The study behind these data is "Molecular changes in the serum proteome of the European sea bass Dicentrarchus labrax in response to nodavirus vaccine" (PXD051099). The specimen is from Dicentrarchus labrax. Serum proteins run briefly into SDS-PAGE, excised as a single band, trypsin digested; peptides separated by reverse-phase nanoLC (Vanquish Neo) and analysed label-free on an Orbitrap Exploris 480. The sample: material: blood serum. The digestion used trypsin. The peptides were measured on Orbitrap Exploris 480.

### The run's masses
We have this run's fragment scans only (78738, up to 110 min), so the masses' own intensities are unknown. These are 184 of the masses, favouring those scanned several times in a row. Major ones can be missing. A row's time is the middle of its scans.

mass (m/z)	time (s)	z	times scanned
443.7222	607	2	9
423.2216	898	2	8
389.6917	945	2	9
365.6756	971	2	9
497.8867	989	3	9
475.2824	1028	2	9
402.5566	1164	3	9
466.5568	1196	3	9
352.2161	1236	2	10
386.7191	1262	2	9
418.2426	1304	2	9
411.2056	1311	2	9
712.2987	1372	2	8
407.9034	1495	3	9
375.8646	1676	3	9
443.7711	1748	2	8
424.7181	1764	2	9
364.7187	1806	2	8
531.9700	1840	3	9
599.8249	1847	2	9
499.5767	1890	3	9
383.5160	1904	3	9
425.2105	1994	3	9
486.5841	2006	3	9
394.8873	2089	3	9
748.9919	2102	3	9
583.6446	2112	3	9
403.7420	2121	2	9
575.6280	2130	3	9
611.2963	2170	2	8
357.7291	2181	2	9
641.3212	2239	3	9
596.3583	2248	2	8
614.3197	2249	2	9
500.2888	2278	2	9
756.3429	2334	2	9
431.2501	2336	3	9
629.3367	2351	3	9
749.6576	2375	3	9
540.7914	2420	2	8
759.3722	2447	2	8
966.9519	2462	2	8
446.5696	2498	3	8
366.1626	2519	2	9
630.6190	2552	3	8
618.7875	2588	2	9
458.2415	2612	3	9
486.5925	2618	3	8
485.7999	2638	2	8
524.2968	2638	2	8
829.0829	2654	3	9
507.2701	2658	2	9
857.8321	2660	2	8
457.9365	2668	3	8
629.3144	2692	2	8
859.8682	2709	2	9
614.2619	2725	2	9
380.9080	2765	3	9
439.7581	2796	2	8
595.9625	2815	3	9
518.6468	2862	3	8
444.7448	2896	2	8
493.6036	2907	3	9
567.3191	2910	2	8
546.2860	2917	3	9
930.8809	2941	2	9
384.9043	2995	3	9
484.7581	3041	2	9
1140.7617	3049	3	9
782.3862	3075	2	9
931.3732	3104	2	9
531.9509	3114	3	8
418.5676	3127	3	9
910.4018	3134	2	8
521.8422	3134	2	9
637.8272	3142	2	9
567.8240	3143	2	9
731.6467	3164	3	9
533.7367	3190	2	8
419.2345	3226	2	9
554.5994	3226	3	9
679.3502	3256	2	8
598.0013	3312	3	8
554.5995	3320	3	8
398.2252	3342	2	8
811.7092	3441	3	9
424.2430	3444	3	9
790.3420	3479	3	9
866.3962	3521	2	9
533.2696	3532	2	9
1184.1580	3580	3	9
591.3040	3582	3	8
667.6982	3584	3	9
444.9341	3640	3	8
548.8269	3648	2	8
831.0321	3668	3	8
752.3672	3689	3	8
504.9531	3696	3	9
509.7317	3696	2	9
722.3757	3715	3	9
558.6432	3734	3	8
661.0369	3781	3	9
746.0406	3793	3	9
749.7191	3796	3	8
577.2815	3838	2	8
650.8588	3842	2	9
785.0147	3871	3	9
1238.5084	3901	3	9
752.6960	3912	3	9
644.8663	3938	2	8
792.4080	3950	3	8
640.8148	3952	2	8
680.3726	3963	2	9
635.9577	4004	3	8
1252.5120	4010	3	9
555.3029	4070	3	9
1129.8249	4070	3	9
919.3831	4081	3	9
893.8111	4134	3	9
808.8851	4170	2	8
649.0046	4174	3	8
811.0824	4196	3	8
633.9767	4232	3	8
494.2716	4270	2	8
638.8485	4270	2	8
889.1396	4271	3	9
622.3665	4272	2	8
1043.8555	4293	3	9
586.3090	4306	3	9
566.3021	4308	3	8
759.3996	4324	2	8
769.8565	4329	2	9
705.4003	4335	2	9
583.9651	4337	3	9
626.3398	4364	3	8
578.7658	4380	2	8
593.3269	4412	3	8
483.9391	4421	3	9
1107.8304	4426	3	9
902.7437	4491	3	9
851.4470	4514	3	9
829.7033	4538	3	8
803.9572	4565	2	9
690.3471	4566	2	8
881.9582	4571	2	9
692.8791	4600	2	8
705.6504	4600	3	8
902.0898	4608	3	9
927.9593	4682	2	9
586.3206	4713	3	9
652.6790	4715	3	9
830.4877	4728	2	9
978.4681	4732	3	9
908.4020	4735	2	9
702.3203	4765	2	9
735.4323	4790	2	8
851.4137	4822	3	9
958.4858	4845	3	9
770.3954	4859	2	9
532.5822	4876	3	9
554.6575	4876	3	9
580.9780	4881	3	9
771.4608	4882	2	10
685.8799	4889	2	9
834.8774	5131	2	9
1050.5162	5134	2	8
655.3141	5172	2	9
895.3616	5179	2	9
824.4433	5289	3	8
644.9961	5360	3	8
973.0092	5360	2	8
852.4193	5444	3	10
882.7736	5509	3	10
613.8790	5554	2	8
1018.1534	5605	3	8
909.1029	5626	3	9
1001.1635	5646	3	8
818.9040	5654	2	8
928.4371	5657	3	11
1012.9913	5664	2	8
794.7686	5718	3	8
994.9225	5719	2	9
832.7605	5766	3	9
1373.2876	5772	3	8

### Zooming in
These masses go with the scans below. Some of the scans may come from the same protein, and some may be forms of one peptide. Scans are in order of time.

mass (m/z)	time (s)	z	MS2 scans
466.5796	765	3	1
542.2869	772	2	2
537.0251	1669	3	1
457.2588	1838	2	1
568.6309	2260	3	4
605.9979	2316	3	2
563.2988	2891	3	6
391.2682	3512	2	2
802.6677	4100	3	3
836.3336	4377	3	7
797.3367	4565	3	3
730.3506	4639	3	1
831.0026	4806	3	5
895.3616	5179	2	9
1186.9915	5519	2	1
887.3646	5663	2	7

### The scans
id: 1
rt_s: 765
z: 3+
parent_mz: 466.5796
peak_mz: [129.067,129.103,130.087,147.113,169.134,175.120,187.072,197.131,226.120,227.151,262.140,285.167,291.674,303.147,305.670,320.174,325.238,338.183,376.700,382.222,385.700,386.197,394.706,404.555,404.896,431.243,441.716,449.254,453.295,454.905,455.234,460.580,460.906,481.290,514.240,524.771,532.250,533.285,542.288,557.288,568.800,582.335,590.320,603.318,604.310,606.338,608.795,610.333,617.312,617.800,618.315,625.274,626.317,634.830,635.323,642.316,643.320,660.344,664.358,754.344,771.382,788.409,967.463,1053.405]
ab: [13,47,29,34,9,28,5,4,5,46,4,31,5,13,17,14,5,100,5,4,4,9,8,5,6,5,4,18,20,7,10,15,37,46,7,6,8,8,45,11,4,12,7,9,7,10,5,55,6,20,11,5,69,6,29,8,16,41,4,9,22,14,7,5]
Assignments: {"129.067": "b2", "129.103": "y1-H2O", "130.087": "y1-NH3", "147.113": "y1", "169.134": "internal PV-CO", "187.072": "internal AD", "197.131": "internal PV", "262.140": "y2", "285.167": "b3", "305.670": "b6(2+)", "382.222": "b4", "385.700": "y7-H2O(2+)", "386.197": "y7-NH3(2+)", "394.706": "y7(2+)", "453.295": "a5", "455.234": "b9(2+)", "460.580": "precursor-H2O(3+)", "460.906": "precursor-NH3(3+)", "481.290": "b5", "524.771": "b10-NH3(2+)", "533.285": "b10(2+)", "557.288": "y10(2+)", "568.800": "b11(2+)", "582.335": "a6", "603.318": "y5", "610.333": "b6", "617.312": "b12-H2O(2+)", "617.800": "b12-NH3(2+)", "626.317": "b12(2+)", "643.320": "y6-NH3", "660.344": "y6", "771.382": "y7-NH3", "788.409": "y7"}
Putative peptide: GARPVEQGNRADK
How sure: 99%
Protein: Fibrinogen C-terminal domain-containing protein (fga, A0A8C4DM08)

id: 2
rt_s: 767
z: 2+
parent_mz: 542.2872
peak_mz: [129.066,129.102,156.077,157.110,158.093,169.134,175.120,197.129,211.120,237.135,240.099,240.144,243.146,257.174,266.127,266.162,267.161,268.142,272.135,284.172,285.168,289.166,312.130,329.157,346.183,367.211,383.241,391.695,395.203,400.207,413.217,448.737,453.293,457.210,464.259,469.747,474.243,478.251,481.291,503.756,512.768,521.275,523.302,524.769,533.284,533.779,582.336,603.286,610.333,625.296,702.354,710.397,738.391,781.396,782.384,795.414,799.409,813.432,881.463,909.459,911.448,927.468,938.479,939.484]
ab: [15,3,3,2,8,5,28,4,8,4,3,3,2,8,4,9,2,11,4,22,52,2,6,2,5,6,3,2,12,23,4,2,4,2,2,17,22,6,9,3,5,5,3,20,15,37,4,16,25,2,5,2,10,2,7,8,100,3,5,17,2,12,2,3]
Against scan 1, the neutral mass is about 314.16 Da lighter. Shared peaks include scan 1's b2, b3, b5 and b6. Moved by the same mass, divided by the ion's charge: scan 1's y5 to 289.166 (y2 here), y6 to 346.183 (y3 here), y7 to 474.243 (y4 here), y10(2+) to 400.207 (y7(2+) here).
Assignments: {"129.066": "b2", "157.110": "y1-H2O", "158.093": "y1-NH3", "169.134": "internal PV-CO", "175.120": "y1", "197.129": "internal PV", "257.174": "a3", "268.142": "b3-NH3", "272.135": "y2-NH3", "285.168": "b3", "289.166": "y2", "329.157": "y3-NH3", "346.183": "y3", "391.695": "y7-NH3(2+)", "400.207": "y7(2+)", "453.293": "a5", "464.259": "b5-NH3", "469.747": "y8-NH3(2+)", "474.243": "y4", "481.291": "b5", "533.284": "precursor-H2O(2+)", "533.779": "precursor-NH3(2+)", "582.336": "a6", "603.286": "y5", "610.333": "b6", "625.296": "internal PVEQGN", "702.354": "y6", "710.397": "a7", "738.391": "b7", "781.396": "y7-H2O", "782.384": "y7-NH3", "795.414": "b8", "799.409": "y7", "881.463": "a9", "909.459": "b9", "938.479": "y8-NH3"}
Putative peptide: GARPVEQGNR
How sure: 99%
Protein: Fibrinogen C-terminal domain-containing protein (fga, A0A8C4DM08)

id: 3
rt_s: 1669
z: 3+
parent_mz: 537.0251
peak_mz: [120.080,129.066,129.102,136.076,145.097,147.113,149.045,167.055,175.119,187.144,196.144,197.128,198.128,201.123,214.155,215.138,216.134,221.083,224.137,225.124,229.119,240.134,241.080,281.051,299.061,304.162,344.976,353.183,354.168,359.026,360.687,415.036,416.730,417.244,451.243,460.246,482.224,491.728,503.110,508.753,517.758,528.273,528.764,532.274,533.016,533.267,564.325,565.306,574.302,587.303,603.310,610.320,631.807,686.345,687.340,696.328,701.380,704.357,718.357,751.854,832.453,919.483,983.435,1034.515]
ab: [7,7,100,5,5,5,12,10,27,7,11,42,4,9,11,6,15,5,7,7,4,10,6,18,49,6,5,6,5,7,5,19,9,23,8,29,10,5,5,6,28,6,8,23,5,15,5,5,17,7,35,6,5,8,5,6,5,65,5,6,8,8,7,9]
Assignments: -
Putative peptide: no reliable match

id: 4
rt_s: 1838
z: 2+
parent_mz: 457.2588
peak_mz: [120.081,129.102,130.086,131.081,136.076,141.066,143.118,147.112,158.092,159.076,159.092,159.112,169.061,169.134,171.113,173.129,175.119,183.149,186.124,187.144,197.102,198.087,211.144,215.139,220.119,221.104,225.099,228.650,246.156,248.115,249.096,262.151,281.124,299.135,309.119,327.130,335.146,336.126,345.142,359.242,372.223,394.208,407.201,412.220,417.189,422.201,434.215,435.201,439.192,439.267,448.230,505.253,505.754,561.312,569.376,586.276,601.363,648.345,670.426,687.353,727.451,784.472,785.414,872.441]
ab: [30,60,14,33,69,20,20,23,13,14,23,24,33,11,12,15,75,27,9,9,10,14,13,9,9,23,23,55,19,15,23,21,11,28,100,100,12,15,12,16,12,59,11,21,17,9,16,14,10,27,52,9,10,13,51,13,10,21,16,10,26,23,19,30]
Assignments: {"158.092": "y1-NH3", "159.076": "a2", "169.061": "b2-H2O", "175.119": "y1", "228.650": "y4(2+)", "246.156": "y2", "327.130": "b4-H2O", "345.142": "b4", "359.242": "y3", "439.267": "y4-NH3", "569.376": "y5", "670.426": "y6", "727.451": "y7", "784.472": "y8"}
Putative peptide: EGGTIPIAR
How sure: 99%
Protein: Peptidase M20 dimerisation domain-containing protein (cndp1, A0A8P4GJY0)

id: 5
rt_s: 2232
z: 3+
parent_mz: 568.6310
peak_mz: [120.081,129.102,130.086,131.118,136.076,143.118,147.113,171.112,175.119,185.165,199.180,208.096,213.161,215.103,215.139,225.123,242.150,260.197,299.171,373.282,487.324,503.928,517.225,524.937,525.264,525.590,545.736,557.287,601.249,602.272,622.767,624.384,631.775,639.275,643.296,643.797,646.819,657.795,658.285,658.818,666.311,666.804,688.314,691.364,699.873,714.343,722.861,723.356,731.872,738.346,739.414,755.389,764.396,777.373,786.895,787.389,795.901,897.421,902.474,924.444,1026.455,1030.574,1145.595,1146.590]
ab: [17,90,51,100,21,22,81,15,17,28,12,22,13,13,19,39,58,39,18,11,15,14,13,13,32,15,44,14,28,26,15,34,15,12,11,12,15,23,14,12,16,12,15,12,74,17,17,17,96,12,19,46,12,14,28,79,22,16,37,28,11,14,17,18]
Assignments: {"129.102": "y1-H2O", "130.086": "y1-NH3", "136.076": "Y immonium", "143.118": "internal GL-CO", "147.113": "y1", "171.112": "internal GL", "225.123": "b2-NH3", "242.150": "b2", "260.197": "y2", "299.171": "b3", "373.282": "y3", "487.324": "y4", "624.384": "y5", "646.819": "y10(2+)", "657.795": "b11-NH3(2+)", "666.311": "b11(2+)", "699.873": "y12-CH4SO(2+)", "723.356": "y12-NH3(2+)", "731.872": "y12(2+)", "739.414": "y6", "786.895": "y13-H2O(2+)", "787.389": "y13-NH3(2+)", "795.901": "y13(2+)", "902.474": "y7", "1030.574": "y8", "1145.595": "y9", "1146.590": "y9 M+1"}
Putative peptide: IQGLM[Oxidation]DKYDHNLLK
How sure: 99%
Protein: Fibrinogen C-terminal domain-containing protein (fga, A0A8C4DM08)

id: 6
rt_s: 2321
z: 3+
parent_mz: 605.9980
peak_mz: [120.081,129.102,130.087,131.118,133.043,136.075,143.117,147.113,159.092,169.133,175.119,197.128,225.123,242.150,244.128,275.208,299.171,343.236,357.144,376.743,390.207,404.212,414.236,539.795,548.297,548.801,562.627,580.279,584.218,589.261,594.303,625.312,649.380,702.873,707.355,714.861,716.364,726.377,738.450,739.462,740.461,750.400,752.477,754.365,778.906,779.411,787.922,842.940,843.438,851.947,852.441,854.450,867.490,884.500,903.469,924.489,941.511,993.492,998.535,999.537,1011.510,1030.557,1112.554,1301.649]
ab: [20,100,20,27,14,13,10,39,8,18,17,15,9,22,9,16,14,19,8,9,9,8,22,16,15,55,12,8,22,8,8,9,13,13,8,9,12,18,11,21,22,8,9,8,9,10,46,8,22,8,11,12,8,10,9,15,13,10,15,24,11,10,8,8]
Relative to scan 5, this peptide measures about 112.10 Da heavier. Shared peaks include scan 5's b2, b3 and y1. Shifted by that mass, divided by the ion's charge: scan 5's y10(2+) to 702.873 (y11(2+) here), y12(2+) to 787.922 (y13(2+) here), y13(2+) to 851.947 (y14(2+) here).
Assignments: {"129.102": "y1-H2O", "130.087": "y1-NH3", "136.075": "Y immonium", "147.113": "y1", "225.123": "b2-NH3", "242.150": "b2", "275.208": "y2", "299.171": "b3", "376.743": "y6(2+)", "702.873": "y11(2+)", "750.400": "y12-H2O(2+)", "752.477": "y6", "779.411": "y13-NH3(2+)", "787.922": "y13(2+)", "842.940": "y14-H2O(2+)", "843.438": "y14-NH3(2+)", "851.947": "y14(2+)", "852.441": "y14(2+) M+1", "1030.557": "y8"}
Putative peptide: IQGLMDKYDHNLLKK
How sure: 99%
Protein: Fibrinogen C-terminal domain-containing protein (fga, A0A8C4DM08)

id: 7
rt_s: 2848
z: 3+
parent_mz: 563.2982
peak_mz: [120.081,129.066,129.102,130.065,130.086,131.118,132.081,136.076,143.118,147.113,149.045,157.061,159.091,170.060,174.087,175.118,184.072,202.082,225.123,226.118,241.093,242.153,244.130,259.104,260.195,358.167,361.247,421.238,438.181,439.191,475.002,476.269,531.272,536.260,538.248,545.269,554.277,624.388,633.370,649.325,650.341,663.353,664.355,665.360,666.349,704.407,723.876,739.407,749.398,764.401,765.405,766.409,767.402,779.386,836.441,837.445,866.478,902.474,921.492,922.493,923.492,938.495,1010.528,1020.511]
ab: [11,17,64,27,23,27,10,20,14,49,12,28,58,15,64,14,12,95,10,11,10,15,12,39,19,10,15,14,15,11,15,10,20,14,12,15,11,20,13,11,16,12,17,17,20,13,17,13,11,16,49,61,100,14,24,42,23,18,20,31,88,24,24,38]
Compared with scan 5, the neutral mass is about 16.00 Da lighter. Recurring here: that scan's b2, y1, y2, y5, y6 and y7. Moved by the same mass, divided by the ion's charge: that scan's y12(2+) to 723.876.
Assignments: {"129.102": "y1-H2O", "130.086": "y1-NH3", "136.076": "Y immonium", "147.113": "y1", "225.123": "b2-NH3", "242.153": "b2", "260.195": "y2", "624.388": "y5", "723.876": "y12(2+)", "739.407": "y6", "779.386": "y13-NH3(2+)", "902.474": "y7"}
Putative peptide: IQGLMDKYDHNLLK
How sure: 90%
Protein: Fibrinogen C-terminal domain-containing protein (fga, A0A8C4DM08)

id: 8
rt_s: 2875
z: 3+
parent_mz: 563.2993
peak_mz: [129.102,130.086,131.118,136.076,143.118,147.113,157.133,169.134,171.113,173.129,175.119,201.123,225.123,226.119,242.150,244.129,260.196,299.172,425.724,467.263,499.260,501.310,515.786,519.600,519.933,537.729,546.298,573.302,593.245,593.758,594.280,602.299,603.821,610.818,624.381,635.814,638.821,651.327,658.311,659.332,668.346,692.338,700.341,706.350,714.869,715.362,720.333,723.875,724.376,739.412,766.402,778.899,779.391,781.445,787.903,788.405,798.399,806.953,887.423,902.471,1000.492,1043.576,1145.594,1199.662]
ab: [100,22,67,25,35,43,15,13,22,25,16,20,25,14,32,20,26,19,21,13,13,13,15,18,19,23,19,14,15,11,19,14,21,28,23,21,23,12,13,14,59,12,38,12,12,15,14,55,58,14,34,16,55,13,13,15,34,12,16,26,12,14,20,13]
Same precursor as scan 7 and at about the same time. Shared peaks include scan 7's b2, y1, y2, y5, y6, y7 and y12(2+).
Assignments: {"129.102": "y1-H2O", "130.086": "y1-NH3", "136.076": "Y immonium", "147.113": "y1", "225.123": "b2-NH3", "242.150": "b2", "260.196": "y2", "299.172": "b3", "515.786": "y8(2+)", "573.302": "y9(2+)", "624.381": "y5", "638.821": "y10(2+)", "714.869": "y12-H2O(2+)", "715.362": "y12-NH3(2+)", "723.875": "y12(2+)", "724.376": "y12(2+) M+1", "739.412": "y6", "778.899": "y13-H2O(2+)", "779.391": "y13-NH3(2+)", "787.903": "y13(2+)", "788.405": "y13(2+) M+1", "902.471": "y7", "1145.594": "y9"}
Putative peptide: IQGLMDKYDHNLLK
How sure: 99%
Protein: Fibrinogen C-terminal domain-containing protein (fga, A0A8C4DM08)

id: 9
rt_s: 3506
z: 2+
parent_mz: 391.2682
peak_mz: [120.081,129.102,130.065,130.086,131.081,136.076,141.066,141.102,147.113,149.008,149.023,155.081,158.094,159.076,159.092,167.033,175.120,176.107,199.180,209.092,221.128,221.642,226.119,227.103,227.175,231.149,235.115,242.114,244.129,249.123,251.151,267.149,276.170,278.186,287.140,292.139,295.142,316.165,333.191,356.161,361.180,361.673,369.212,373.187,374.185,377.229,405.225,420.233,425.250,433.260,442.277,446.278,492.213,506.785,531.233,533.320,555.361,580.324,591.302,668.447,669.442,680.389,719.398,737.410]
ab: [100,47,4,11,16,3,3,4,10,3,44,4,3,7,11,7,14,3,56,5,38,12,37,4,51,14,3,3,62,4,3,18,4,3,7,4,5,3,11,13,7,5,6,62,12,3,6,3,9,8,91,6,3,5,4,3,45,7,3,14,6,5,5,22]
Assignments: {"158.094": "y1-NH3", "175.120": "y1", "199.180": "a2", "221.642": "y4(2+)", "227.175": "b2", "278.186": "y5(2+)", "425.250": "y4-NH3", "442.277": "y4", "555.361": "y5", "668.447": "y6"}
Putative peptide: ILIPGIR
How sure: 85%
Protein: Peptidase M20 dimerisation domain-containing protein (cndp1, A0A8P4GJY0)

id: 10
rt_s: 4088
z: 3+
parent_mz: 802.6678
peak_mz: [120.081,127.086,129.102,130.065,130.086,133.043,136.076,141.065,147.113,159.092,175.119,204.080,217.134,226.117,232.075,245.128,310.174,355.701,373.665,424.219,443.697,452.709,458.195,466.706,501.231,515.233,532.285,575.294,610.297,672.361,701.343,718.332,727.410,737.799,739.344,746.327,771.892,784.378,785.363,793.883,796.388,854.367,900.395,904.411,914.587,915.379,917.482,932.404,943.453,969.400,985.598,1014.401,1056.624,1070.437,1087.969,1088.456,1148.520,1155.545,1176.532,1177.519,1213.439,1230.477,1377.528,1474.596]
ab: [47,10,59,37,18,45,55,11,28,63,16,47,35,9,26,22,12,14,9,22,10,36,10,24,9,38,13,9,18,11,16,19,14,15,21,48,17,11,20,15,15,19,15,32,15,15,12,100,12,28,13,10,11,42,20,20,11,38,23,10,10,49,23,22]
Assignments: -
Putative peptide: unassigned

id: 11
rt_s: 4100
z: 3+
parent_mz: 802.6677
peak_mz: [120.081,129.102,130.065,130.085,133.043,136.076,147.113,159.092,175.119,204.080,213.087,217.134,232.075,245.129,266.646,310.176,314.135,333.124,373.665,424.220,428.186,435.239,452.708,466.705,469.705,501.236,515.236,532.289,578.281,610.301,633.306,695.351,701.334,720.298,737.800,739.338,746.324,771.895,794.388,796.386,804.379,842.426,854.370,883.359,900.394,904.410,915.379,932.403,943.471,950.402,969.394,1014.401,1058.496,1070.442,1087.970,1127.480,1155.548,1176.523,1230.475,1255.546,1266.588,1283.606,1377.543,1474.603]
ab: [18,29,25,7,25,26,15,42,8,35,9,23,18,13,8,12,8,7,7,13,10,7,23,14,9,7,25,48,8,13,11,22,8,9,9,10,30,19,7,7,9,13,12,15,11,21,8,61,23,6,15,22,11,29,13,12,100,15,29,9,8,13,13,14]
Assignments: -
Putative peptide: no reliable match

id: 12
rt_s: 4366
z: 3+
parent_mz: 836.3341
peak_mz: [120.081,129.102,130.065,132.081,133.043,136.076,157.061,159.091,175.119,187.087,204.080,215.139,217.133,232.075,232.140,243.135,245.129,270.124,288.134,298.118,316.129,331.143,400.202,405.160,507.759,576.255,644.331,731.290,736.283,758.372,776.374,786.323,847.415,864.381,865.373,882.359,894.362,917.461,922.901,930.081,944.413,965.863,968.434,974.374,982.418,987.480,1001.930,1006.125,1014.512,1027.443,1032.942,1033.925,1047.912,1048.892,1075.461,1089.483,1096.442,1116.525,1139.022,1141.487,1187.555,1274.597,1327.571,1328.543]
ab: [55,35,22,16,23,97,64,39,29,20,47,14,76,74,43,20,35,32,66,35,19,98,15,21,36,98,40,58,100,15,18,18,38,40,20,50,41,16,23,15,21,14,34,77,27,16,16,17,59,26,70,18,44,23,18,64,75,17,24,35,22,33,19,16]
Assignments: -
Putative peptide: unidentified

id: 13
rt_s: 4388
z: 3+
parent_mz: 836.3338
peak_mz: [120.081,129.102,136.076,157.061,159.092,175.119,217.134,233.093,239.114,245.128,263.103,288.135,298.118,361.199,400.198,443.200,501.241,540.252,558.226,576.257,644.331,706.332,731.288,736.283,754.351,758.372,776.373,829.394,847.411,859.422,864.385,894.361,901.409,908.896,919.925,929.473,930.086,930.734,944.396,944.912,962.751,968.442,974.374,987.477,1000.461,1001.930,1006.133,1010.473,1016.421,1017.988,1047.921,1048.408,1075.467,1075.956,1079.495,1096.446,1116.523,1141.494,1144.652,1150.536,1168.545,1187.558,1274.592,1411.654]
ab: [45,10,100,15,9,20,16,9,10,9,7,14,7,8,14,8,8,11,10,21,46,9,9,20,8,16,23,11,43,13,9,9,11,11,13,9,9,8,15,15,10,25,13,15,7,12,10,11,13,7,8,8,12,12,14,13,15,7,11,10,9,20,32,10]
Assignments: -
Putative peptide: no reliable match

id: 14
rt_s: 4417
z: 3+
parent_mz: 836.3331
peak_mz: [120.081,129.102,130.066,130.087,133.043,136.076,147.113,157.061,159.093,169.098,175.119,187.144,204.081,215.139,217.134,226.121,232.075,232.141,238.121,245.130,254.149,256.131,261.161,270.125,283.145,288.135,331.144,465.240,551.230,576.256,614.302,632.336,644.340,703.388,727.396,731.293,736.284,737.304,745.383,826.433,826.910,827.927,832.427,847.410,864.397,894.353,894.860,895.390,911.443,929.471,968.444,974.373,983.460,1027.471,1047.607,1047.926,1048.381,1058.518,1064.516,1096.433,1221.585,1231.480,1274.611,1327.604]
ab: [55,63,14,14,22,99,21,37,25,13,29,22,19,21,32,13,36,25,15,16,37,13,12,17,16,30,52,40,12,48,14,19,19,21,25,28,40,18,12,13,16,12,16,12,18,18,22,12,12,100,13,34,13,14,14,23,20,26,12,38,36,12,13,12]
Assignments: {"120.081": "F immonium", "133.043": "C(cam) immonium", "159.093": "W immonium", "175.119": "y1", "288.135": "a2", "576.256": "y5", "731.293": "y17(3+)", "736.284": "y6", "894.353": "y14(2+)", "894.860": "y14(2+) M+1", "974.373": "y15(2+)", "1096.433": "y17(2+)"}
Putative peptide: EWPFC[Carbamidomethyl]TDDEW[Oxidation]NFKC[Carbamidomethyl]PSGC[Carbamidomethyl]R
How sure: 35%
Protein: Fibrinogen C-terminal domain-containing protein (fga, A0A8C4DM08), if the peptide is right

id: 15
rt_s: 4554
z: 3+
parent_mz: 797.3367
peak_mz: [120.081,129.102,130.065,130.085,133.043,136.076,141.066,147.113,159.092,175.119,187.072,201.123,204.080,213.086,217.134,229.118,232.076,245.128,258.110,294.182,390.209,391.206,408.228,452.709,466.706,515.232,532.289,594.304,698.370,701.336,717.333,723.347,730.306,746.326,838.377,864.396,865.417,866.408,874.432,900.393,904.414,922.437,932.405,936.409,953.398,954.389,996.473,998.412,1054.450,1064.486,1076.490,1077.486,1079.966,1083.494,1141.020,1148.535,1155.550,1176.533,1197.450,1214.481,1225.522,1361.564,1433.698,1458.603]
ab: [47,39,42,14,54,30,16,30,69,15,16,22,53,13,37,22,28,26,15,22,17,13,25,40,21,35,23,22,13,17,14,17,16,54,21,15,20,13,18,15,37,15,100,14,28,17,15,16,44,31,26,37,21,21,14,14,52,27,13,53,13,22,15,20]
Assignments: {"120.081": "F immonium", "129.102": "y1-H2O", "130.085": "y1-NH3", "133.043": "a1", "147.113": "y1", "159.092": "W immonium", "204.080": "a2", "217.134": "internal PF-CO", "232.076": "b2", "245.128": "internal PF", "294.182": "y2", "408.228": "y3", "466.706": "b7(2+)", "515.232": "b8(2+)", "594.304": "y4", "723.347": "y5", "746.326": "b6", "838.377": "y6", "904.414": "a7", "932.405": "b7", "953.398": "y7", "1054.450": "y8", "1079.966": "y16(2+)", "1148.535": "a9", "1176.533": "b9", "1197.450": "y9-NH3", "1214.481": "y9", "1458.603": "y11"}
Putative peptide: C[Carbamidomethyl]ATQREWPFC[Carbamidomethyl]TDDEWNFK
How sure: 99%
Protein: Fibrinogen C-terminal domain-containing protein (fga, A0A8C4DM08)

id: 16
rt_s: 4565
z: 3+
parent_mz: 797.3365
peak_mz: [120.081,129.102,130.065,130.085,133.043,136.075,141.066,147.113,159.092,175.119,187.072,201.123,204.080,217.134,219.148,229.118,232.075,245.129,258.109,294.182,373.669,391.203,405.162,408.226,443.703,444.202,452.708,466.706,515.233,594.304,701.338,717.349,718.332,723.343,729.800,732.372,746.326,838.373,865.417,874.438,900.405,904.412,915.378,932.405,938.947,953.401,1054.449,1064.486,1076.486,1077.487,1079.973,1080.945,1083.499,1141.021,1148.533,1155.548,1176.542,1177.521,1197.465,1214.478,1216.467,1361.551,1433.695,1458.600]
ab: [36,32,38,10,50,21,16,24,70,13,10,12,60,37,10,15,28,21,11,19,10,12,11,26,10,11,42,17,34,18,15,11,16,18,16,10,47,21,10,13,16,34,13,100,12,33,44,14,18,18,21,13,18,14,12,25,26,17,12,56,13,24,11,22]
Same precursor as scan 15 and at about the same time. Shared peaks include that scan's y4, y5, y6, y7, y8, y9, y11 and y16(2+).
Assignments: {"120.081": "F immonium", "129.102": "y1-H2O", "130.085": "y1-NH3", "133.043": "a1", "147.113": "y1", "159.092": "W immonium", "204.080": "a2", "217.134": "internal PF-CO", "232.075": "b2", "245.129": "internal PF", "294.182": "y2", "373.669": "b6(2+)", "405.162": "internal PFC[Carbamidomethyl]", "408.226": "y3", "466.706": "b7(2+)", "515.233": "b8(2+)", "594.304": "y4", "718.332": "a6", "723.343": "y5", "729.800": "y11(2+)", "746.326": "b6", "838.373": "y6", "904.412": "a7", "915.378": "b7-NH3", "932.405": "b7", "953.401": "y7", "1054.449": "y8", "1079.973": "y16(2+)", "1214.478": "y9", "1361.551": "y10", "1458.600": "y11"}
Putative peptide: C[Carbamidomethyl]ATQREWPFC[Carbamidomethyl]TDDEWNFK
How sure: 99%
Protein: Fibrinogen C-terminal domain-containing protein (fga, A0A8C4DM08)

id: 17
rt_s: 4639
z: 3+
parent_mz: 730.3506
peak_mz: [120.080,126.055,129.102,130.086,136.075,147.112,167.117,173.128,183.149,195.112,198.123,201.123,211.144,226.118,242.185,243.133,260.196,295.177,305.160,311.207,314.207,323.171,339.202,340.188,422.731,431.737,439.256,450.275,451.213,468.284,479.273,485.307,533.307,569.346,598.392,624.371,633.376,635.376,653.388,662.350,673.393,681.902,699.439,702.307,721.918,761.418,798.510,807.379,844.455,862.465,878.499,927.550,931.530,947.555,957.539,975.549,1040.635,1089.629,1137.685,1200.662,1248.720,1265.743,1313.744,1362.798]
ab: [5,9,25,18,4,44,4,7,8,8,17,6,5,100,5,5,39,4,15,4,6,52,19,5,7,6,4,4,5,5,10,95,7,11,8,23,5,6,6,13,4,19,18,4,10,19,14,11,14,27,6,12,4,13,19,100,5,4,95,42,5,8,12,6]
Assignments: {"120.080": "F immonium", "129.102": "y1-H2O", "130.086": "y1-NH3", "147.112": "y1", "173.128": "a2", "201.123": "b2", "314.207": "b3", "702.307": "y13(2+)", "807.379": "y15(2+)"}
Putative peptide: SIIMMPIGGFDDGLHSQNEK
How sure: 90%
Protein: Peptidase M20 dimerisation domain-containing protein (cndp1, A0A8P4GJY0)

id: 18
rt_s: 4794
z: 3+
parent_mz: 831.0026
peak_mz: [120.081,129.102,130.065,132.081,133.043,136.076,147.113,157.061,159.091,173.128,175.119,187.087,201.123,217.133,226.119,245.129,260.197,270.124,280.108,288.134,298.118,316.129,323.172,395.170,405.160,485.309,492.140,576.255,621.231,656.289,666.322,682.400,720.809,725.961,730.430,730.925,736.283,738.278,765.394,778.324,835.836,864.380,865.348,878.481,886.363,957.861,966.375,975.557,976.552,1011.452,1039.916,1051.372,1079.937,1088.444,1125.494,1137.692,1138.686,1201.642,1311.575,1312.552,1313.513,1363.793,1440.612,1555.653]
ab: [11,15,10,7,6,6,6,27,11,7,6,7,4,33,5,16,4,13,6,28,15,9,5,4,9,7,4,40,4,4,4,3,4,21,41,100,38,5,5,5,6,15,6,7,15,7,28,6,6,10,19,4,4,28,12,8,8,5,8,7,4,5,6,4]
Assignments: {"120.081": "F immonium", "133.043": "C(cam) immonium", "159.091": "W immonium", "175.119": "y1", "217.133": "internal PF-CO", "245.129": "internal PF", "288.134": "a2", "298.118": "b2-H2O", "316.129": "b2", "395.170": "b3-H2O", "405.160": "internal PFC[Carbamidomethyl]", "492.140": "internal C[Carbamidomethyl]TDD", "576.255": "y5", "621.231": "internal PFC[Carbamidomethyl]TD", "656.289": "y10(2+)", "720.809": "y11(2+)", "725.961": "y17(3+)", "736.283": "y6", "778.324": "y12(2+)", "835.836": "y13(2+)", "864.380": "y7", "886.363": "y14(2+)", "957.861": "y15-NH3(2+)", "966.375": "y15(2+)", "1011.452": "y8", "1039.916": "y16(2+)", "1051.372": "b8", "1088.444": "y17(2+)", "1125.494": "y9", "1311.575": "y10", "1440.612": "y11", "1555.653": "y12"}
Putative peptide: EWPFC[Carbamidomethyl]TDDEWNFKC[Carbamidomethyl]PSGC[Carbamidomethyl]R
How sure: 99%
Protein: Fibrinogen C-terminal domain-containing protein (fga, A0A8C4DM08)

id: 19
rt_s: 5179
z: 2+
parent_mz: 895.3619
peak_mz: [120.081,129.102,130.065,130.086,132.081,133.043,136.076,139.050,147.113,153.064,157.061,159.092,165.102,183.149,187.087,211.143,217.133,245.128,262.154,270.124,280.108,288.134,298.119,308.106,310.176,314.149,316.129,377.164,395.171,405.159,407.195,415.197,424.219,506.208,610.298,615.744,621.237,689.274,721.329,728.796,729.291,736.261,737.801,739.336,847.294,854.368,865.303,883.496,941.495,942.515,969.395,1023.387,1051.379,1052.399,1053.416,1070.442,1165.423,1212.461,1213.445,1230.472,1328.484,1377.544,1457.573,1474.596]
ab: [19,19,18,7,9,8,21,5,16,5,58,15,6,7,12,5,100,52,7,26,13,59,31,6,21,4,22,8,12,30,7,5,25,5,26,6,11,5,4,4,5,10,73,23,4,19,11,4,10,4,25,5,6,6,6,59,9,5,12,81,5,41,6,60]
Assignments: -
Putative peptide: unassigned

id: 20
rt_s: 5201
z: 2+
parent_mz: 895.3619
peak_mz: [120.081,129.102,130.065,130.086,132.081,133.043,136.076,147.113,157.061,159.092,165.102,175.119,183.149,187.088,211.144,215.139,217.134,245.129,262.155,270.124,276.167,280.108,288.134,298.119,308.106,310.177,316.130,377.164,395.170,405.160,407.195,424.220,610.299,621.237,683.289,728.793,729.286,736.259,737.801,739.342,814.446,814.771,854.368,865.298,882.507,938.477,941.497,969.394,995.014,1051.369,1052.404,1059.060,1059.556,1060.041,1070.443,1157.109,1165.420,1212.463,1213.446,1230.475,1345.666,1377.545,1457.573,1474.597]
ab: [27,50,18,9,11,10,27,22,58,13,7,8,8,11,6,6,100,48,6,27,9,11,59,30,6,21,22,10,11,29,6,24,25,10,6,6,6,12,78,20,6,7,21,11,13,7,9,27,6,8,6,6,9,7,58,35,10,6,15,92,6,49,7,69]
Assignments: -
Putative peptide: no confident match

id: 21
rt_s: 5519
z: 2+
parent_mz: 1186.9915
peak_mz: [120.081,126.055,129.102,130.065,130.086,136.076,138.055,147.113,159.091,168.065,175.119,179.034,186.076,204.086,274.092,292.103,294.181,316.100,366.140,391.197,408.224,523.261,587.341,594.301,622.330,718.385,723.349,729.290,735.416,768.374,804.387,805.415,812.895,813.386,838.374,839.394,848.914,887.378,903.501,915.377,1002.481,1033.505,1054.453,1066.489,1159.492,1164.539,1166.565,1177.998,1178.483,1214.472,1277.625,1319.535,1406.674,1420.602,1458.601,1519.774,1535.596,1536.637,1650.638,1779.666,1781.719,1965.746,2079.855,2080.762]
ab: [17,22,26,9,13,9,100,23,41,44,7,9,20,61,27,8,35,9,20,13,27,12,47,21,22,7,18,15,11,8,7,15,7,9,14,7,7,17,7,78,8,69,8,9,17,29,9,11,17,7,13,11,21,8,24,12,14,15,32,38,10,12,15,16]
Against scan 16, this peptide measures about 17.02 Da lighter. The peaks in common include scan 16's y2, y3, y4, y5, y6, y8, y9 and y11. Moved by the same mass: that scan's b6 to 729.290, b7 to 915.377.
Assignments: {"120.081": "F immonium", "129.102": "y1-H2O", "130.086": "y1-NH3", "147.113": "y1", "159.091": "W immonium", "294.181": "y2", "316.100": "b3", "391.197": "y3-NH3", "408.224": "y3", "594.301": "y4", "723.349": "y5", "729.290": "b6", "838.374": "y6", "887.378": "y13(2+)", "915.377": "b7", "1054.453": "y8", "1159.492": "b9", "1177.998": "precursor-H2O(2+)", "1178.483": "precursor-NH3(2+)", "1214.472": "y9", "1319.535": "b10", "1420.602": "b11", "1458.601": "y11", "1535.596": "b12", "1650.638": "b13", "1779.666": "b14", "1965.746": "b15"}
Putative peptide: C[Pyro-carbamidomethyl]ATQREWPFC[Carbamidomethyl]TDDEWNFK
How sure: 70%
Protein: Fibrinogen C-terminal domain-containing protein (fga, A0A8C4DM08), if the peptide is right

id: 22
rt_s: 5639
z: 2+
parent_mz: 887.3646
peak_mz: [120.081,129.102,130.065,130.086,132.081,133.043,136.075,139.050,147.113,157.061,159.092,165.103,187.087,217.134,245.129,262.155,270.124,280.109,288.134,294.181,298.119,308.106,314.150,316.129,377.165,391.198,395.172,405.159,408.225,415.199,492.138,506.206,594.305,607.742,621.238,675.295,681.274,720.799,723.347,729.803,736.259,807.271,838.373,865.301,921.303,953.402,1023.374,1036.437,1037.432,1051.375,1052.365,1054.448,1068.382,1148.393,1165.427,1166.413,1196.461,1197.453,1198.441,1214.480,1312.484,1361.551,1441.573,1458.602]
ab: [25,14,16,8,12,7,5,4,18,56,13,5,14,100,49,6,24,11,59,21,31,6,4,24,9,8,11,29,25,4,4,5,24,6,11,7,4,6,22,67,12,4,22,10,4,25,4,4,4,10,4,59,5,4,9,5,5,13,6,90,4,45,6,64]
Relative to scan 16, the neutral mass is about 616.27 Da lighter. The peaks in common include that scan's y5, y6, y7, y8, y9, y10, y11 and y11(2+). Shifted by that mass: scan 16's b7 to 316.129 (b2 here).
Assignments: {"120.081": "F immonium", "129.102": "y1-H2O", "130.086": "y1-NH3", "133.043": "C(cam) immonium", "147.113": "y1", "159.092": "W immonium", "217.134": "internal PF-CO", "245.129": "internal PF", "288.134": "a2", "294.181": "y2", "298.119": "b2-H2O", "308.106": "internal FC[Carbamidomethyl]", "316.129": "b2", "391.198": "y3-NH3", "395.172": "b3-H2O", "405.159": "internal PFC[Carbamidomethyl]", "408.225": "y3", "492.138": "internal C[Carbamidomethyl]TDD", "506.206": "internal PFC[Carbamidomethyl]T", "594.305": "y4", "607.742": "y9(2+)", "621.238": "internal PFC[Carbamidomethyl]TD", "681.274": "y10(2+)", "720.799": "y11-H2O(2+)", "723.347": "y5", "729.803": "y11(2+)", "736.259": "internal PFC[Carbamidomethyl]TDD", "838.373": "y6", "953.402": "y7", "1036.437": "y8-H2O", "1037.432": "y8-H2O M+1", "1051.375": "b8", "1054.448": "y8", "1196.461": "y9-H2O", "1197.453": "y9-NH3", "1214.480": "y9", "1361.551": "y10", "1441.573": "y11-NH3", "1458.602": "y11"}
Putative peptide: EWPFC[Carbamidomethyl]TDDEWNFK
How sure: 99%
Protein: Fibrinogen C-terminal domain-containing protein (fga, A0A8C4DM08)

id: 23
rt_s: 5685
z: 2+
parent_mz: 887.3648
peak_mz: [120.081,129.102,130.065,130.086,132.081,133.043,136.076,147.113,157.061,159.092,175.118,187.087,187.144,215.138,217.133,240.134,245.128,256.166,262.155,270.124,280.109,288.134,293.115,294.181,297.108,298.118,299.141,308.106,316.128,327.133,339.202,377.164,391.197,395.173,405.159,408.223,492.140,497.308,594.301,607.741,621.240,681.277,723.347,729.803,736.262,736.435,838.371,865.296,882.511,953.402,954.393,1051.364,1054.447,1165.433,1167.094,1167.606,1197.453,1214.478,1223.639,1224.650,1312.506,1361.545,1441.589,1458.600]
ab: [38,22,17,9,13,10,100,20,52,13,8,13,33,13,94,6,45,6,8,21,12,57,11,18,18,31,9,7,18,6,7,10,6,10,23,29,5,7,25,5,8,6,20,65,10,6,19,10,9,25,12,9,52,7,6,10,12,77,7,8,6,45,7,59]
The same precursor as scan 22. The peaks in common include scan 22's y7, y8, y9, y9(2+), y10, y10(2+), y11 and y11(2+).
Assignments: {"120.081": "F immonium", "129.102": "y1-H2O", "130.086": "y1-NH3", "133.043": "C(cam) immonium", "147.113": "y1", "159.092": "W immonium", "217.133": "internal PF-CO", "245.128": "internal PF", "280.109": "internal FC[Carbamidomethyl]-CO", "288.134": "a2", "294.181": "y2", "298.118": "b2-H2O", "308.106": "internal FC[Carbamidomethyl]", "316.128": "b2", "391.197": "y3-NH3", "395.173": "b3-H2O", "405.159": "internal PFC[Carbamidomethyl]", "408.223": "y3", "492.140": "internal C[Carbamidomethyl]TDD", "594.301": "y4", "607.741": "y9(2+)", "681.277": "y10(2+)", "723.347": "y5", "729.803": "y11(2+)", "736.262": "internal PFC[Carbamidomethyl]TDD", "838.371": "y6", "953.402": "y7", "1054.447": "y8", "1197.453": "y9-NH3", "1214.478": "y9", "1361.545": "y10", "1458.600": "y11"}
Putative peptide: EWPFC[Carbamidomethyl]TDDEWNFK
How sure: 99%
Protein: Fibrinogen C-terminal domain-containing protein (fga, A0A8C4DM08)

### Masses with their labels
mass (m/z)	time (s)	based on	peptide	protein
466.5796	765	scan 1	GARPVEQGNRADK	fga
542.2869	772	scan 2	GARPVEQGNR	fga
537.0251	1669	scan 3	no label	-
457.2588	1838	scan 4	EGGTIPIAR	cndp1
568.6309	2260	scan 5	IQGLM[Oxidation]DKYDHNLLK	fga
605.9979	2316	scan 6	IQGLMDKYDHNLLKK	fga
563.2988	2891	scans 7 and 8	IQGLMDKYDHNLLK	fga
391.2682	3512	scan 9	ILIPGIR	cndp1
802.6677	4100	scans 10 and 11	no label	-
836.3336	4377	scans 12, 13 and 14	EWPFC[Carbamidomethyl]TDDEW[Oxidation]NFKC[Carbamidomethyl]PSGC[Carbamidomethyl]R (only a guess)	fga, if the peptide is right
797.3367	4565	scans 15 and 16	C[Carbamidomethyl]ATQREWPFC[Carbamidomethyl]TDDEWNFK	fga
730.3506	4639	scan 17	SIIMMPIGGFDDGLHSQNEK	cndp1
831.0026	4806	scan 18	EWPFC[Carbamidomethyl]TDDEWNFKC[Carbamidomethyl]PSGC[Carbamidomethyl]R	fga
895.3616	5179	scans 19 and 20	no label	-
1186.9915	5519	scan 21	C[Pyro-carbamidomethyl]ATQREWPFC[Carbamidomethyl]TDDEWNFK (uncertain)	fga, if the peptide is right
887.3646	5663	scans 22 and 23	EWPFC[Carbamidomethyl]TDDEWNFK	fga

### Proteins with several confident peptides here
- Scans 1, 2, 5, 6, 7, 8, 15, 16, 18, 22 and 23: 7 peptides of Fibrinogen C-terminal domain-containing protein (fga, A0A8C4DM08). These scans cover residues 27-78 of its 696 residues. Scans 14 and 21 may belong here too.
- Scans 4, 9 and 17: 3 peptides of Peptidase M20 dimerisation domain-containing protein (cndp1, A0A8P4GJY0). These scans cover residues 298-304, 455-463 and 472-491 of its 519 residues.